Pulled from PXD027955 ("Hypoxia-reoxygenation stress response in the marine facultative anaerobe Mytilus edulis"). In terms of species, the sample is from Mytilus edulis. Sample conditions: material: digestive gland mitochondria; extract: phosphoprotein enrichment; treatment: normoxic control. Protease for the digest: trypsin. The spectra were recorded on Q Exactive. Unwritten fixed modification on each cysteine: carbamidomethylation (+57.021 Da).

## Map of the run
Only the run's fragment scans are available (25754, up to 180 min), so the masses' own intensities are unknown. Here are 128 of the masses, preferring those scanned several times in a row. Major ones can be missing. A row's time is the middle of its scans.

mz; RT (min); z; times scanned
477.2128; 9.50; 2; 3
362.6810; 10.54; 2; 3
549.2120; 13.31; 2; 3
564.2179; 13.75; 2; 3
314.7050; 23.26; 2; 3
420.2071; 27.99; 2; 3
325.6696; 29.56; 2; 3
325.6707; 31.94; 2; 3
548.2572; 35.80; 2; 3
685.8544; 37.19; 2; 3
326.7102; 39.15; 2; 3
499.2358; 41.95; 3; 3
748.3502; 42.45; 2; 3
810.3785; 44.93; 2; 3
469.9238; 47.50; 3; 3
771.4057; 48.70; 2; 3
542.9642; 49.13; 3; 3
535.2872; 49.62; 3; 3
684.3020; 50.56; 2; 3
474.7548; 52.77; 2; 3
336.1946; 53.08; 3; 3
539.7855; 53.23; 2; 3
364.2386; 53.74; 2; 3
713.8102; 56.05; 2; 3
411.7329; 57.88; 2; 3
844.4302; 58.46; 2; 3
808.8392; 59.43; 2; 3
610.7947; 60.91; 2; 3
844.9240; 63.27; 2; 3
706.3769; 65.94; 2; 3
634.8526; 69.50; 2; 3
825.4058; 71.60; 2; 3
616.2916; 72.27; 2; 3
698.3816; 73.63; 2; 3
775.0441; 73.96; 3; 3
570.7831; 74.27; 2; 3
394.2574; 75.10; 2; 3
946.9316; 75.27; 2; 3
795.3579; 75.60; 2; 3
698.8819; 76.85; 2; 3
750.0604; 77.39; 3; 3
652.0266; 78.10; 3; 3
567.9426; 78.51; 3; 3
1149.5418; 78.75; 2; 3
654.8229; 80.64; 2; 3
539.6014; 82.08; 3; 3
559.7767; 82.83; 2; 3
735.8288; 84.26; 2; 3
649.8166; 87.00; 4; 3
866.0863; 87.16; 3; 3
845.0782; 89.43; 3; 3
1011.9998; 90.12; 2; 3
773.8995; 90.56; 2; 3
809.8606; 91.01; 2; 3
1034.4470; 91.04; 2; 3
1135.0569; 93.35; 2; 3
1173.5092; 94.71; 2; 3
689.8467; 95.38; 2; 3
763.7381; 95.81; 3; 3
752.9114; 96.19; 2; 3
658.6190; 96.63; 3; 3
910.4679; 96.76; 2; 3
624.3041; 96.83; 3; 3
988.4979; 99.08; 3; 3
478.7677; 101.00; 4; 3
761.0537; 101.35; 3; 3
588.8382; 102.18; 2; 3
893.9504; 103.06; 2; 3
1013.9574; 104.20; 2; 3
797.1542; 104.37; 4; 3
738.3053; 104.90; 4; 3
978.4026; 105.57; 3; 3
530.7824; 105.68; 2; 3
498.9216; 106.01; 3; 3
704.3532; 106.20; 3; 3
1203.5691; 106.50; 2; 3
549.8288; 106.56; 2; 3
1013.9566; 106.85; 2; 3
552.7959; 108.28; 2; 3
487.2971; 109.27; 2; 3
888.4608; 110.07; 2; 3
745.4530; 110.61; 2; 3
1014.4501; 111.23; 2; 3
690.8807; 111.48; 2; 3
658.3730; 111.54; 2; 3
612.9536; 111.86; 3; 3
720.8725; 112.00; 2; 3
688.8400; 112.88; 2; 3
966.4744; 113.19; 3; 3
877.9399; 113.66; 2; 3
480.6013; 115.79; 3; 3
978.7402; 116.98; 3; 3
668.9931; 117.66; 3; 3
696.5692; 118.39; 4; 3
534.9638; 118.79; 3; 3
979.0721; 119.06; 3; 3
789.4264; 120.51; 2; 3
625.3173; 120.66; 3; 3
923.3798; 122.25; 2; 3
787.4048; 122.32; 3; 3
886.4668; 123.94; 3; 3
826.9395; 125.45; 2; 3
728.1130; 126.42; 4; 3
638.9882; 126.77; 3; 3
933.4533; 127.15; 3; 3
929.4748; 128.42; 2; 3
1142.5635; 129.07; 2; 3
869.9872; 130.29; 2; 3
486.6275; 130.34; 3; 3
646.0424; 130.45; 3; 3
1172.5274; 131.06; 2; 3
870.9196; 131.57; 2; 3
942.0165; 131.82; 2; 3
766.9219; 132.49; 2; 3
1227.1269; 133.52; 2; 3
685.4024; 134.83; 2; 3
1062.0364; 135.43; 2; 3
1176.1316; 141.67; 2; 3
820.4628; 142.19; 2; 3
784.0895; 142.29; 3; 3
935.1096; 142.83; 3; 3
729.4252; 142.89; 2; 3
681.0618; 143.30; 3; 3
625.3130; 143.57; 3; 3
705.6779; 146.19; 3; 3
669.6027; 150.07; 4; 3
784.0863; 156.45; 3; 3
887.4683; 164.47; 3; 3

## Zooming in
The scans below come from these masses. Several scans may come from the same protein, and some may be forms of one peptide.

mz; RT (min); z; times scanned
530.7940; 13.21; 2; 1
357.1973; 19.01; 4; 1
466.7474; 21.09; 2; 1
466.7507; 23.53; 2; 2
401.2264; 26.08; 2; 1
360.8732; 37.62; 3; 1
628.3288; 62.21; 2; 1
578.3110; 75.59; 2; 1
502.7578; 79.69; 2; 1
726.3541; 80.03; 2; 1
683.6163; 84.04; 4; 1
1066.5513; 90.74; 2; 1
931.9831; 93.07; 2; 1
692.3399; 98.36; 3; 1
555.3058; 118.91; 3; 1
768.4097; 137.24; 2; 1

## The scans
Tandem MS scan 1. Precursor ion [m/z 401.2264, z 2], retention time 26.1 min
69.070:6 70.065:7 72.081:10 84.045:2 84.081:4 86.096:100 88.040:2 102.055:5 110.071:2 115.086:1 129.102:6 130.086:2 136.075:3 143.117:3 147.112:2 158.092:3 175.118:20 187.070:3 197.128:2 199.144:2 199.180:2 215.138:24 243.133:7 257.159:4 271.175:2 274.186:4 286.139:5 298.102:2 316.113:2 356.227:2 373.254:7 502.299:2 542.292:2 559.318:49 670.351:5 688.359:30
Peptide: IEGEVVR
Confidence: 99%
Protein: UspA domain-containing protein (MEDL_42557, A0A8S3TL51)
Fragment assignments:
72.081: immonium V
84.045: immonium E-18
86.096: immonium L/I
102.055: immonium E
158.092: y1-17
175.118: y1
187.070: EG internal
199.144: VV internal
215.138: a2
243.133: b2
257.159: y2-17
274.186: y2
286.139: GEV internal
298.102: EGE-18 internal
316.113: EGE internal
356.227: y3-17
373.254: y3
502.299: y4
542.292: y5-17
559.318: y5
670.351: y6-18
688.359: y6

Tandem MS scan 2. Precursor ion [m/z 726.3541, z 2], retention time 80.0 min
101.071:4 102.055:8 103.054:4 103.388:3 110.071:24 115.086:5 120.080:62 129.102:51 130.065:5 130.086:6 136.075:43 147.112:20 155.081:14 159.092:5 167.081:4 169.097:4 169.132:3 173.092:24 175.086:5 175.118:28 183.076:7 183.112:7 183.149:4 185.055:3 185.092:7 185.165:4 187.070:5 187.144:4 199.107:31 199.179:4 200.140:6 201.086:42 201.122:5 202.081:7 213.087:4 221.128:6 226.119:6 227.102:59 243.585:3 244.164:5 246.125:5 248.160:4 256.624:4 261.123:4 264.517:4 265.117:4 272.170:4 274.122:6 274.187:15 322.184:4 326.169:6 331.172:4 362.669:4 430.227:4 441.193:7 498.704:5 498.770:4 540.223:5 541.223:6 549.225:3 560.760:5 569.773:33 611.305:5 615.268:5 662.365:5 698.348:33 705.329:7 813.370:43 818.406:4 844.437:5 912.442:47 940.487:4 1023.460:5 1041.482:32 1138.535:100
Peptide: EALPEVDSTTSFR
Confidence: 99%
Protein: PITPNM (MEDL_4250, A0A8S3PXR3)
Fragment assignments:
102.055: a1
120.080: immonium F
173.092: a2
175.118: y1
183.076: b2-18
199.107: PE-28 internal
201.086: b2
227.102: PE internal
322.184: y2
326.169: PEV internal
441.193: PEVD internal
560.760: y10-18^2
569.773: y10^2
611.305: y5
698.348: y6
813.370: y7
912.442: y8
1023.460: y9-18
1041.482: y9
1138.535: y10

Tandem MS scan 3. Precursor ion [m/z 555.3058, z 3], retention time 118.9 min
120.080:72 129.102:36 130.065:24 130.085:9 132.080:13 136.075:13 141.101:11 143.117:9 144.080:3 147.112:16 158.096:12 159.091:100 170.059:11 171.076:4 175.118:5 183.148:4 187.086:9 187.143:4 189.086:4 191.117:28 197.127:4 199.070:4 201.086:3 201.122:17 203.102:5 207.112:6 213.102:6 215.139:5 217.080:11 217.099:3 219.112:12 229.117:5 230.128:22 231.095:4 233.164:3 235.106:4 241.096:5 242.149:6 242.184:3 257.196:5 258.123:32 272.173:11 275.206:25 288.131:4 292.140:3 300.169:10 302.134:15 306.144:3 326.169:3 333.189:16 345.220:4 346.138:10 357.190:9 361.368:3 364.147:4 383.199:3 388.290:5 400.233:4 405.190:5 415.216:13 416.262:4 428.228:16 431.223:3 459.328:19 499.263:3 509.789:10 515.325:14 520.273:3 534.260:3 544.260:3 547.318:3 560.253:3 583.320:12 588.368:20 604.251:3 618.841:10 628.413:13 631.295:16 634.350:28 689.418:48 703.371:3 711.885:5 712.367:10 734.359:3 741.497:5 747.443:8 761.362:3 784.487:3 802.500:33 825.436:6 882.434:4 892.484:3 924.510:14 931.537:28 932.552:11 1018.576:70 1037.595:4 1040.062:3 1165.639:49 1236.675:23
Peptide: AGLWAFSEITEAIKK
Confidence: 99%
Protein: EF-hand domain-containing protein (MEDL_53384, A0A8S3UAI9)
Fragment assignments:
120.080: immonium F
129.102: y1-18
130.085: y1-17
147.112: y1
159.091: immonium W
187.143: IT-28 internal
189.086: SE-28 internal
191.117: AF-28 internal
197.127: IT-18 internal
199.070: SE-18 internal
201.086: EA internal
203.102: TE-28 internal
207.112: FS-28 internal
215.139: IT internal
217.080: SE internal
219.112: AF internal
230.128: WA-28 internal
231.095: TE internal
235.106: FS internal
242.149: b3
242.184: IK internal
257.196: y2-18
258.123: WA internal
272.173: LW-28 internal
275.206: y2
288.131: AFS-18 internal
300.169: LW internal
302.134: TEA internal
306.144: AFS internal
346.138: FSE-18 internal
357.190: GLW internal
364.147: FSE internal
388.290: y3
400.233: a4
405.190: WAF internal
415.216: ITEA internal
428.228: b4
459.328: y4
499.263: b5
509.789: y9^2
583.320: y10^2
588.368: y5
618.841: y11^2
689.418: y6
703.371: y12-17^2
711.885: y12^2
784.487: y7-18
802.500: y7
931.537: y8
1018.576: y9
1165.639: y10
1236.675: y11

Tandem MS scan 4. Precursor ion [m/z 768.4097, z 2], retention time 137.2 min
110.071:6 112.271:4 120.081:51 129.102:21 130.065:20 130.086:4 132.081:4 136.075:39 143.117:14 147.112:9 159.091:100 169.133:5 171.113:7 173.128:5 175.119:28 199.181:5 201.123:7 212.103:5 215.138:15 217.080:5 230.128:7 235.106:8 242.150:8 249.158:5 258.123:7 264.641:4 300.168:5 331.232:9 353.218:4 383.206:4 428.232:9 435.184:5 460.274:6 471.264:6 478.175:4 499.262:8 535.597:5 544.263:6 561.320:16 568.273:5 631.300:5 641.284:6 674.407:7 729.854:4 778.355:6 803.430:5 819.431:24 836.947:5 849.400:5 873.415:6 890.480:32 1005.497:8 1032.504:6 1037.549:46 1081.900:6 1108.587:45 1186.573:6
Compared with scan 3, this peptide measures about 128.09 Da lighter. Shared peaks include scan 3's b3, b4, b5 and y1. Shifted by that mass: scan 3's y4 to 331.232 (y3 here), y5 to 460.274 (y4 here), y6 to 561.320 (y5 here), y7 to 674.407 (y6 here), y9 to 890.480 (y8 here).
Peptide: AGLWAFSEITEAIK
Confidence: 99%
Protein: EF-hand domain-containing protein (MEDL_53384, A0A8S3UAI9)
Fragment assignments:
120.081: immonium F
129.102: y1-18
130.086: y1-17
143.117: GL-28 internal
147.112: y1
159.091: immonium W
171.113: GL internal
215.138: IT internal
217.080: SE internal
230.128: WA-28 internal
235.106: FS internal
242.150: b3
258.123: WA internal
300.168: LW internal
331.232: y3
428.232: b4
435.184: AFSE internal
460.274: y4
499.262: b5
561.320: y5
674.407: y6
890.480: y8
1037.549: y9
1108.587: y10

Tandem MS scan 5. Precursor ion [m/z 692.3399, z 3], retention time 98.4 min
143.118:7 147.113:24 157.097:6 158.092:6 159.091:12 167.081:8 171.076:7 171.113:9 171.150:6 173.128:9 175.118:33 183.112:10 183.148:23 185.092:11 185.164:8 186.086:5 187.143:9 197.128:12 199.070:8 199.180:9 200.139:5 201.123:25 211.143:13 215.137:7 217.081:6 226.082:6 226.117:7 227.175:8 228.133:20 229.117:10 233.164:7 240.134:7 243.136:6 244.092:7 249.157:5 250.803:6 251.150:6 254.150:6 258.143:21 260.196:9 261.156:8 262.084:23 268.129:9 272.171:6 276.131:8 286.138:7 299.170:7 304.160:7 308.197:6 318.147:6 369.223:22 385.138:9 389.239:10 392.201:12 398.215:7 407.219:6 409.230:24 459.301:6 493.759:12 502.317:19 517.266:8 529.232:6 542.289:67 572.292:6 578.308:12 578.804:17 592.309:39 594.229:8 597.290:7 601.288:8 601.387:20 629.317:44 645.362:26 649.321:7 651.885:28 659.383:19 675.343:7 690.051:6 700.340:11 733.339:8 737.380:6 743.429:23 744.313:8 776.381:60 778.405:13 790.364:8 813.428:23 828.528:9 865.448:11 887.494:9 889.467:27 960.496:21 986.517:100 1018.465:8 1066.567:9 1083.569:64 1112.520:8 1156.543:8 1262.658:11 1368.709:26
Peptide: TCFQGIPSTPPLFGYPHR
Confidence: 99%
Protein: Coatomer subunit alpha (MEDL_38556, A0A8S3T263)
Fragment assignments:
158.092: y1-17
175.118: y1
262.084: b2
268.129: PST-18 internal
286.138: PST internal
299.170: QGI internal
308.197: PPL internal
318.147: GYP internal
392.201: y3-17
409.230: y3
493.759: y8^2
542.289: y9^2
572.292: y4
594.229: b5
629.317: y5
675.343: PPLFGY internal
776.381: y6
889.467: y7
986.517: y8
1083.569: y9
1368.709: y12

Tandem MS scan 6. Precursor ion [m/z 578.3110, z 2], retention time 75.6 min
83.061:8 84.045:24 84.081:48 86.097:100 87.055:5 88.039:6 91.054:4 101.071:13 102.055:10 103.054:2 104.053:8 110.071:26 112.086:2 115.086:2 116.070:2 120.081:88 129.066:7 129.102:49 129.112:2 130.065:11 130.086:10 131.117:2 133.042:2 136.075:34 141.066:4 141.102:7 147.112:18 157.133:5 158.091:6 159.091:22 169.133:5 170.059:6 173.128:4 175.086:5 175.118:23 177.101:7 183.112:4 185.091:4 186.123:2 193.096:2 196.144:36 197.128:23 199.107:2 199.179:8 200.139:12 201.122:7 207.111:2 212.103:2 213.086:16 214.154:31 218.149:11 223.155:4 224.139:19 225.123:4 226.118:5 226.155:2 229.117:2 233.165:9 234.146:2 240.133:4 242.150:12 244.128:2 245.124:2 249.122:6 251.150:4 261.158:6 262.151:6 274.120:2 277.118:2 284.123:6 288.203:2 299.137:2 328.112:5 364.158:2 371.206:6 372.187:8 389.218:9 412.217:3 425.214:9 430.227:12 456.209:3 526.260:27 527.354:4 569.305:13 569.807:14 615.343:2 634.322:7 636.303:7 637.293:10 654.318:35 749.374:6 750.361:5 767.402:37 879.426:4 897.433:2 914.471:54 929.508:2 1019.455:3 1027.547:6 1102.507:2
Peptide: QLFLQTYSR
Confidence: 99%
Protein: Coatomer subunit alpha (MEDL_38556, A0A8S3T263)
Fragment assignments:
84.045: immonium Q-17
86.097: immonium L/I
101.071: a1
112.086: immonium R-17
120.081: immonium F
129.112: immonium R
136.075: immonium Y
158.091: y1-17
175.118: y1
214.154: a2
224.139: b2-18
225.123: b2-17
233.165: LF-28 internal
242.150: b2
245.124: y2-17
261.158: LF internal
262.151: y2
371.206: b3-18
372.187: b3-17
389.218: b3
425.214: y3
526.260: y4
569.305: parent-18^2
569.807: parent-18^2 isotope
636.303: y5-18
637.293: y5-17
654.318: y5
767.402: y6
914.471: y7
1027.547: y8

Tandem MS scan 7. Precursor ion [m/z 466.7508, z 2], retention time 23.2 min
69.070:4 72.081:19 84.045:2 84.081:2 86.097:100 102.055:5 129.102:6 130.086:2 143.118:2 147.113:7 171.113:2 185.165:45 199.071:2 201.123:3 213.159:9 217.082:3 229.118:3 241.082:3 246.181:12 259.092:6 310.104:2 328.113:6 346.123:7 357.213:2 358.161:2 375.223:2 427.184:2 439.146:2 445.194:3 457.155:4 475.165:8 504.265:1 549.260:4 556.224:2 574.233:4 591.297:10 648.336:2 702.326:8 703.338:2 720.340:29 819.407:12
Peptide: IVESEEVK
Confidence: 99%
Protein: UspA domain-containing protein (MEDL_42557, A0A8S3TL51)
Fragment assignments:
72.081: immonium V
84.045: immonium E-18
84.081: immonium K-17
86.097: immonium L/I
102.055: immonium E
129.102: y1-18
130.086: y1-17
147.113: y1
185.165: a2
199.071: ES-18 internal
201.123: VE-28 internal
213.159: b2
217.082: ES internal
229.118: VE internal
241.082: EE-18 internal
246.181: y2
259.092: EE internal
328.113: ESE-18 internal
346.123: ESE internal
357.213: y3-18
358.161: EEV internal
375.223: y3
445.194: VESE internal
475.165: ESEE internal
504.265: y4
591.297: y5
702.326: y6-18
720.340: y6
819.407: y7

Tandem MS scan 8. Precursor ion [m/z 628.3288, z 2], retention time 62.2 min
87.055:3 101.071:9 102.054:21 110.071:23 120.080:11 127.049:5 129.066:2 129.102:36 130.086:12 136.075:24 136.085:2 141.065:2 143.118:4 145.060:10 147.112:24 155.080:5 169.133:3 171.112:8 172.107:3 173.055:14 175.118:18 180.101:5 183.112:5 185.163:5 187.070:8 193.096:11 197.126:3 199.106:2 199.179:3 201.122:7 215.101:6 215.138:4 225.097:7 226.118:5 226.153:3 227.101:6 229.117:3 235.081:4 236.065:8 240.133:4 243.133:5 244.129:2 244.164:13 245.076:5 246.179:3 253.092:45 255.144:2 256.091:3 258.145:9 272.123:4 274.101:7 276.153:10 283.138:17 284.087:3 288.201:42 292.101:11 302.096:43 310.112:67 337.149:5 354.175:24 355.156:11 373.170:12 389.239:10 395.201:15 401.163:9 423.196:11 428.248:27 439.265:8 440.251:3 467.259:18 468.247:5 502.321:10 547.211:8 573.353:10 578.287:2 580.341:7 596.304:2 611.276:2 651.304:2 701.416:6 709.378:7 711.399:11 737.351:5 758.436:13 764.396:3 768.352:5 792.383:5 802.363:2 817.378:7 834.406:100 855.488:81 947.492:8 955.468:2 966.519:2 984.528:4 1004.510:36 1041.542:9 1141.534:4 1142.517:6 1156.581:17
Peptide: VN(+0.98)GEPGQAILEK
Confidence: 99%
Protein: UspA domain-containing protein (MEDL_42557, A0A8S3TL51)
Fragment assignments:
101.071: immonium Q
102.054: immonium E
129.102: y1-18
130.086: y1-17
147.112: y1
215.101: b2
244.129: a3
258.145: y2-18
272.123: b3
276.153: y2
283.138: PGQ internal
284.087: N(+0.98)GE-18 internal
302.096: N(+0.98)GE internal
354.175: PGQA internal
373.170: a4
389.239: y3
401.163: b4
428.248: y8^2
467.259: PGQAI internal
502.321: y4
573.353: y5
580.341: PGQAIL internal
701.416: y6
758.436: y7
855.488: y8
966.519: y9-18
984.528: y9
1041.542: y10
1156.581: y11

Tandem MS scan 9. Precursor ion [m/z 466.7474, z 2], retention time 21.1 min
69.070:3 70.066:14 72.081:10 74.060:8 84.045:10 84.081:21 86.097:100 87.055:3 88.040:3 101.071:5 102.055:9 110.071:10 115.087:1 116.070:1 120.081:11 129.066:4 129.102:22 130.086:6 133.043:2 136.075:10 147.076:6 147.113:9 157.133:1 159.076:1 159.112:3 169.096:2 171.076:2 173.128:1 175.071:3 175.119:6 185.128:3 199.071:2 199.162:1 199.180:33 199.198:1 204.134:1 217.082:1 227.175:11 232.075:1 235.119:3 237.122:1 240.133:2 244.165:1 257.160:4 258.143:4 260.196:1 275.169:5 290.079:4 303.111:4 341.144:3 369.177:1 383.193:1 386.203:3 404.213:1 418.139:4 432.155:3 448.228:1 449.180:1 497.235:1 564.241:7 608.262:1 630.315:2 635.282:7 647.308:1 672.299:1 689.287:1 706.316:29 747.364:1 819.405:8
Peptide: ILAACEQK
Confidence: 99%
Protein: Coatomer subunit alpha (MEDL_38556, A0A8S3T263)
Fragment assignments:
84.045: immonium E-18
84.081: immonium K-17
86.097: immonium L/I
101.071: immonium Q
102.055: immonium E
129.102: y1-18
130.086: y1-17
133.043: immonium C(cam)
147.113: y1
157.133: LA-28 internal
185.128: LA internal
199.180: a2
227.175: b2
232.075: AC internal
257.160: y2-18
258.143: y2-17
275.169: y2
290.079: CE internal
303.111: AAC internal
386.203: y3-18
404.213: y3
418.139: CEQ internal
432.155: AACE internal
564.241: y4
635.282: y5
689.287: y6-17
706.316: y6
819.405: y7

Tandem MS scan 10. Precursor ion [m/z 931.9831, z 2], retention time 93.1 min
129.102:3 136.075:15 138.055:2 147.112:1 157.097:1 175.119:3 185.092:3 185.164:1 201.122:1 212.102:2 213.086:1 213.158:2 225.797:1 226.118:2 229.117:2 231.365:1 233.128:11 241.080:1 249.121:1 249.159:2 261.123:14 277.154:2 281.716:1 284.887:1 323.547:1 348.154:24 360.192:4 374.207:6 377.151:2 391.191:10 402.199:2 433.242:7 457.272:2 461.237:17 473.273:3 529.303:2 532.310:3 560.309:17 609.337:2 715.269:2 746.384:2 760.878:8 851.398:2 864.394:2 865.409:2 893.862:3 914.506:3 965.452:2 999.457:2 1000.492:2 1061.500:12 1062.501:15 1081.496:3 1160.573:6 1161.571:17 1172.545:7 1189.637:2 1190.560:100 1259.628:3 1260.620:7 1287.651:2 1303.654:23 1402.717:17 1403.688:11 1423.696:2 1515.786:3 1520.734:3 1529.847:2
Peptide: SPYIVIPQTGTLSDSER
Confidence: 99%
Protein: VPS13A_C (MEDL_8474, A0A8S3QBH1)
Fragment assignments:
136.075: immonium Y
157.097: a2
175.119: y1
185.092: b2
185.164: IV-28 internal
201.122: LS internal
213.158: IV internal
226.118: PQ internal
233.128: PY-28 internal
249.159: YI-28 internal
261.123: PY internal
277.154: YI internal
348.154: b3
374.207: PYI internal
391.191: y3
433.242: a4
461.237: b4
473.273: PYIV internal
532.310: a5
560.309: b5
864.394: y8
965.452: y9
1172.545: y11-18
1190.560: y11
1303.654: y12
1402.717: y13
1515.786: y14

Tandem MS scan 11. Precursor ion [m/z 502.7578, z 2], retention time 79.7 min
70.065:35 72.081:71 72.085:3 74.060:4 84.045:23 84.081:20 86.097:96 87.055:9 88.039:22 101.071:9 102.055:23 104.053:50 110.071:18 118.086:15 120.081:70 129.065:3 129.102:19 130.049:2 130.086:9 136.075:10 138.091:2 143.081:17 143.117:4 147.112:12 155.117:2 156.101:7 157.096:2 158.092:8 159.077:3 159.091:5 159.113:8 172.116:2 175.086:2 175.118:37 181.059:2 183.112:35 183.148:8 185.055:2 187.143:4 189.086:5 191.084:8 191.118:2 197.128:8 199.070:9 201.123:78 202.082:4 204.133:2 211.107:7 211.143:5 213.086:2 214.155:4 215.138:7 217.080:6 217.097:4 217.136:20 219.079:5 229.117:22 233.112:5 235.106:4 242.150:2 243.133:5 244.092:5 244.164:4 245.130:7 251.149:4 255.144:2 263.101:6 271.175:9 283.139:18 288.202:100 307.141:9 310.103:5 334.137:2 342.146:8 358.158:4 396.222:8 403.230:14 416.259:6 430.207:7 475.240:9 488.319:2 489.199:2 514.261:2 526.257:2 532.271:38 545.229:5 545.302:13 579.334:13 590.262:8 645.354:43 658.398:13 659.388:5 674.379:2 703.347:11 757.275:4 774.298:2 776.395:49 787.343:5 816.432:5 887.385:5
Peptide: EVMLEDLR
Confidence: 99%
Protein: EF-hand domain-containing protein (MEDL_53384, A0A8S3UAI9)
Fragment assignments:
72.081: immonium V
84.045: immonium E-18
86.097: immonium L/I
88.039: immonium D
102.055: a1
104.053: immonium M
158.092: y1-17
175.118: y1
201.123: a2
211.107: b2-18
215.138: LE-28 internal
217.136: ML-28 internal
229.117: b2
243.133: LE internal
245.130: ML internal
271.175: y2-17
288.202: y2
342.146: b3-18
358.158: LED internal
403.230: y3
489.199: MLED internal
514.261: y4-18
532.271: y4
645.354: y5
776.395: y6

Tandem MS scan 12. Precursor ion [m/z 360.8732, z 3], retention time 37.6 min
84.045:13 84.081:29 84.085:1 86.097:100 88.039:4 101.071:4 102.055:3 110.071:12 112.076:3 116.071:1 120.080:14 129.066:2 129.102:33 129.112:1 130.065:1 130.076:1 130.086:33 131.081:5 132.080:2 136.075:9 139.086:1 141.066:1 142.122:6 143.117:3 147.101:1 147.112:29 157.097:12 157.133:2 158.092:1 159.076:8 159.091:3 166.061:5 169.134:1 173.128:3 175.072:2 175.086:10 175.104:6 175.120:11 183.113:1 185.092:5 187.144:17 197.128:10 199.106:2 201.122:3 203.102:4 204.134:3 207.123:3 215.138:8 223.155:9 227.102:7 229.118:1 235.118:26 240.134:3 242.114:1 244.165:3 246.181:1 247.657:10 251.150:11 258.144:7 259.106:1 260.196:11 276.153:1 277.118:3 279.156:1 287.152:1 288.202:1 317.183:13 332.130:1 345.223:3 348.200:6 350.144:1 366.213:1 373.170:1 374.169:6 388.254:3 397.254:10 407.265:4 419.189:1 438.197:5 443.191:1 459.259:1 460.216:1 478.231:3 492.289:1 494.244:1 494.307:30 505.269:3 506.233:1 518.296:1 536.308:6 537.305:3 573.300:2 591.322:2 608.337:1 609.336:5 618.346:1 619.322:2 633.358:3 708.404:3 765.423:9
Peptide: ITTGVDPHIK
Confidence: 99%
Protein: a variant or close relative of EF-hand domain-containing protein (MEDL_53384, A0A8S3UAI9)
Fragment assignments:
84.081: immonium K-17
86.097: immonium L/I
88.039: immonium D
110.071: immonium H
129.102: y1-18
130.086: y1-17
131.081: TG-28 internal
141.066: TG-18 internal
147.112: y1
157.097: GV internal
159.076: TG internal
185.092: TT-18 internal
187.144: a2
197.128: b2-18
203.102: TT internal
207.123: PH-28 internal
215.138: b2
223.155: HI-28 internal
235.118: PH internal
240.134: TGV-18 internal
247.657: y4^2
251.150: HI internal
258.144: TGV internal
260.196: y2
348.200: PHI internal
350.144: DPH internal
373.170: TGVD internal
397.254: y3
494.307: y4
591.322: y5-18
609.336: y5
708.404: y6
765.423: y7

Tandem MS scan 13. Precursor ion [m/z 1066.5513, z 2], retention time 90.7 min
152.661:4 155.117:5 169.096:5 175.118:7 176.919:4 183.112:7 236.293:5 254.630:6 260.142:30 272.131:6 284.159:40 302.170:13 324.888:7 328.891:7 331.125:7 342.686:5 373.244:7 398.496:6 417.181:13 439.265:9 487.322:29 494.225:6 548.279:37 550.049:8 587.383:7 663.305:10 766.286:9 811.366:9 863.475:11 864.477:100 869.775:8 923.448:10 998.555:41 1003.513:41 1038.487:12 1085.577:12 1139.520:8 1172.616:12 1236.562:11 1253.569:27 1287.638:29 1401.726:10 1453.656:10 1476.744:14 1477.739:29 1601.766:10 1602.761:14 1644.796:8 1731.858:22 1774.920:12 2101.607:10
Peptide: TSLVSDQLDSSPNNSVLQVK as its M+1 isotope
Confidence: 85%
Runners-up: other (15%)
Protein: VPS13A_C (MEDL_8474, A0A8S3QBH1)
Fragment assignments:
284.159: b3-18
302.170: b3
331.125: SDQ internal
487.322: y4
998.555: y9
1085.577: y10
1172.616: y11
1287.638: y12
1644.796: b16

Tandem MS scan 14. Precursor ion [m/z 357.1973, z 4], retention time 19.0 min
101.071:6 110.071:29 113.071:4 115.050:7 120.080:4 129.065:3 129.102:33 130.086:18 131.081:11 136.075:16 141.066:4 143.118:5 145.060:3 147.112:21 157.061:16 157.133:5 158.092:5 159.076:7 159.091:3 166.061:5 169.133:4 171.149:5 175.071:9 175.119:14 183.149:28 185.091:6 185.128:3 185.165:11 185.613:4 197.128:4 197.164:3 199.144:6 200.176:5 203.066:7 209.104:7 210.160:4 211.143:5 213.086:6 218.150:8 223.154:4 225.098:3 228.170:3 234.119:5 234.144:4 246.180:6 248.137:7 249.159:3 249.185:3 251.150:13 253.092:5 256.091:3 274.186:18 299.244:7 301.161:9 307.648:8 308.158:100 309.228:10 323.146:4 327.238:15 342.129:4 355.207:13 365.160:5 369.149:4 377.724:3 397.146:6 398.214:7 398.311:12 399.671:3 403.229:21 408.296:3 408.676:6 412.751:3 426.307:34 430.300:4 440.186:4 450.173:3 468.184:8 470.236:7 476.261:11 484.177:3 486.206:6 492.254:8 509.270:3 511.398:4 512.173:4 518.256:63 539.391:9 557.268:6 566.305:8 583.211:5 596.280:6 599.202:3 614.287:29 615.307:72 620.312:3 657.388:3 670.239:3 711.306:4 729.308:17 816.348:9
Peptide: KVVVIASDGSDHAK
Confidence: 99%
Protein: UspA domain-containing protein (MEDL_42557, A0A8S3TL51)
Fragment assignments:
110.071: immonium H
129.102: y1-18
130.086: y1-17
147.112: y1
200.176: a2
210.160: b2-18
211.143: b2-17
218.150: y2
228.170: b2
299.244: a3
307.648: y6^2
309.228: b3-18
327.238: b3
355.207: y3
365.160: y7^2
397.146: GSDH internal
398.311: a4
399.671: y8-18^2
408.296: b4-18
408.676: y8^2
426.307: b4
470.236: y4
511.398: a5
539.391: b5
557.268: y5
596.280: y6-18
614.287: y6
711.306: y7-18
729.308: y7
816.348: y8

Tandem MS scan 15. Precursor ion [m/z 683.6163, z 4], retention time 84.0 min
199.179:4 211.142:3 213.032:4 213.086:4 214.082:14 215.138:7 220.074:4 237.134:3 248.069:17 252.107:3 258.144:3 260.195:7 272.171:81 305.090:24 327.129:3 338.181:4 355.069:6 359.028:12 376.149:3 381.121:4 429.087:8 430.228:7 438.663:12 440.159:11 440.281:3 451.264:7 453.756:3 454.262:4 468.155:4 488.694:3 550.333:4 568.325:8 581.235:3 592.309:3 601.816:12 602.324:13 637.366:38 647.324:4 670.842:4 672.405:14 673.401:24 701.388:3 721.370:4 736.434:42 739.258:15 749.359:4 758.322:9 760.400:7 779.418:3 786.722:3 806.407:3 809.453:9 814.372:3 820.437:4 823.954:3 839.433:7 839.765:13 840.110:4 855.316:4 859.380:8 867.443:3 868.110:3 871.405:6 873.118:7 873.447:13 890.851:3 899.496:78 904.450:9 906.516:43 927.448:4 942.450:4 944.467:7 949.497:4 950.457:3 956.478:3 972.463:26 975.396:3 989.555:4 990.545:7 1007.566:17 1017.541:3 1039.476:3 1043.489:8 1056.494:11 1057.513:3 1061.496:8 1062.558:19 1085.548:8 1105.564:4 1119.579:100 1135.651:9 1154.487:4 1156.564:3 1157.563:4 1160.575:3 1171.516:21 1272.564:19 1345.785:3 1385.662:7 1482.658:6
Peptide: LTDEIRDEIANDPIKTPHGQNLLK as its M+1 isotope
Confidence: 95%
Protein: a variant or close relative of EF-hand domain-containing protein (MEDL_53384, A0A8S3UAI9)
Fragment assignments:
215.138: b2
260.195: y2
327.129: NDP internal
440.281: PIKT internal
453.756: y8^2
454.262: DPIK internal
568.325: y10^2
647.324: PHGQNL internal
672.405: y6
673.401: y12^2
779.418: y14-17^2
786.722: b21^3
809.453: y7
839.433: y22^3
839.765: y22^3 isotope
873.118: y23^3
873.447: y23^3 isotope
904.450: b16-17^2
906.516: y8
944.467: a8
972.463: b8
989.555: y9-18
990.545: y9-17
1007.566: y9
1085.548: b9
1135.651: y10
1156.564: b10
1157.563: b10 isotope
1345.785: y12
1385.662: b12

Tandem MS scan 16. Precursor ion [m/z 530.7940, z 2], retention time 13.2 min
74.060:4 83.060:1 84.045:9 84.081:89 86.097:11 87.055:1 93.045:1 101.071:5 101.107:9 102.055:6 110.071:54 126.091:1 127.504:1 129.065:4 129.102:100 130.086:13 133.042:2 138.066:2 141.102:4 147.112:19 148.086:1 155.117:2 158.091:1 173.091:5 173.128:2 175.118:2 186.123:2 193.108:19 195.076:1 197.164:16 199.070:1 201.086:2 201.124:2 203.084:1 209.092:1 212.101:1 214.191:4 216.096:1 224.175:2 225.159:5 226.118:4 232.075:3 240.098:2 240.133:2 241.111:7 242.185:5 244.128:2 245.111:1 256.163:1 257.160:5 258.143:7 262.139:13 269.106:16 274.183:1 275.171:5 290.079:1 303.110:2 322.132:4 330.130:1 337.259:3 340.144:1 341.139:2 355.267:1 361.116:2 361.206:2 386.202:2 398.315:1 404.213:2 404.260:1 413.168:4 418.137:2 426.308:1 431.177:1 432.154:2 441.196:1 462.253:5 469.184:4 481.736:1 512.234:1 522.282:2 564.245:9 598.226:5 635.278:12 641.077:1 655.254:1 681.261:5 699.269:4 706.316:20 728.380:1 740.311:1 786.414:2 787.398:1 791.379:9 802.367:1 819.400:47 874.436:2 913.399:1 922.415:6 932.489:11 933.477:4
Against scan 9, this peptide measures about 128.09 Da heavier. The peaks in common include scan 9's y1, y2, y3, y4, y5, y6 and y7. Shifted by that mass: that scan's b2 to 355.267 (b3 here).
Peptide: KILAACEQK
Confidence: 99%
Protein: Coatomer subunit alpha (MEDL_38556, A0A8S3T263)
Fragment assignments:
84.045: immonium E-18
84.081: immonium K-17
86.097: immonium L/I
101.071: immonium Q
101.107: a1
102.055: immonium E
129.102: y1-18
130.086: y1-17
133.042: immonium C(cam)
147.112: y1
214.191: a2
224.175: b2-18
225.159: b2-17
242.185: b2
256.163: LAA internal
257.160: y2-18
258.143: y2-17
275.171: y2
303.110: AAC internal
337.259: b3-18
355.267: b3
361.116: ACE internal
386.202: y3-18
398.315: a4
404.213: y3
418.137: CEQ internal
426.308: b4
432.154: AACE internal
522.282: parent-17^2
564.245: y4
635.278: y5
706.316: y6
786.414: b7
802.367: y7-17
819.400: y7
932.489: y8
Likely interfering peptide: HMAEETVDK [z=2] - y2 262.139, b2 269.106, b3 340.144, y3 361.206, y4 462.253, b4 469.184, b5 598.226, b6 699.269, y7 791.379, y8 922.415

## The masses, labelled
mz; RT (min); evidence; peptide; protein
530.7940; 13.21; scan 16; KILAACEQK; Coatomer subunit alpha (A0A8S3T263)
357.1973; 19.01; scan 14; KVVVIASDGSDHAK; UspA domain-containing protein (A0A8S3TL51)
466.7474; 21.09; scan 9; ILAACEQK; Coatomer subunit alpha (A0A8S3T263)
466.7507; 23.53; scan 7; IVESEEVK; UspA domain-containing protein (A0A8S3TL51)
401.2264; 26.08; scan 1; IEGEVVR; UspA domain-containing protein (A0A8S3TL51)
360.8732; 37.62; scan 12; ITTGVDPHIK; a variant or close relative of EF-hand domain-containing protein (A0A8S3UAI9)
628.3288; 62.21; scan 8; VN(+0.98)GEPGQAILEK; UspA domain-containing protein (A0A8S3TL51)
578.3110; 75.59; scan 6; QLFLQTYSR; Coatomer subunit alpha (A0A8S3T263)
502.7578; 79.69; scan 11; EVMLEDLR; EF-hand domain-containing protein (A0A8S3UAI9)
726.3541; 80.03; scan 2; EALPEVDSTTSFR; PITPNM (A0A8S3PXR3)
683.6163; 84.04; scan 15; LTDEIRDEIANDPIKTPHGQNLLK as its M+1 isotope; a variant or close relative of EF-hand domain-containing protein (A0A8S3UAI9)
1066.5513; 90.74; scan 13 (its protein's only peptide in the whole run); TSLVSDQLDSSPNNSVLQVK as its M+1 isotope; VPS13A_C (A0A8S3QBH1) (rests on one peptide)
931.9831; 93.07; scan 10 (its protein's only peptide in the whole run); SPYIVIPQTGTLSDSER; VPS13A_C (A0A8S3QBH1) (rests on one peptide)
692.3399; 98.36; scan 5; TCFQGIPSTPPLFGYPHR; Coatomer subunit alpha (A0A8S3T263)
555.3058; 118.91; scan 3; AGLWAFSEITEAIKK; EF-hand domain-containing protein (A0A8S3UAI9)
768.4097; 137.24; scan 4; AGLWAFSEITEAIK; EF-hand domain-containing protein (A0A8S3UAI9)

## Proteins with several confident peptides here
- Scans 1, 7, 8 and 14: 4 peptides of UspA domain-containing protein (MEDL_42557, A0A8S3TL51). These scans cover residues 6-19, 65-72 and 89-107 of its 163 residues.
- Scans 3, 4, 11, 12 and 15: 5 peptides of EF-hand domain-containing protein (MEDL_53384, A0A8S3UAI9) or of its close relatives.
- Scans 5, 6, 9 and 16: 4 peptides of Coatomer subunit alpha (MEDL_38556, A0A8S3T263). These scans cover residues 958-966, 969-986 and 1144-1152 of its 1225 residues.
- Scans 10 and 13: 2 peptides of VPS13A_C (MEDL_8474, A0A8S3QBH1). These scans cover residues 1127-1143 and 2052-2071 of its 2573 residues.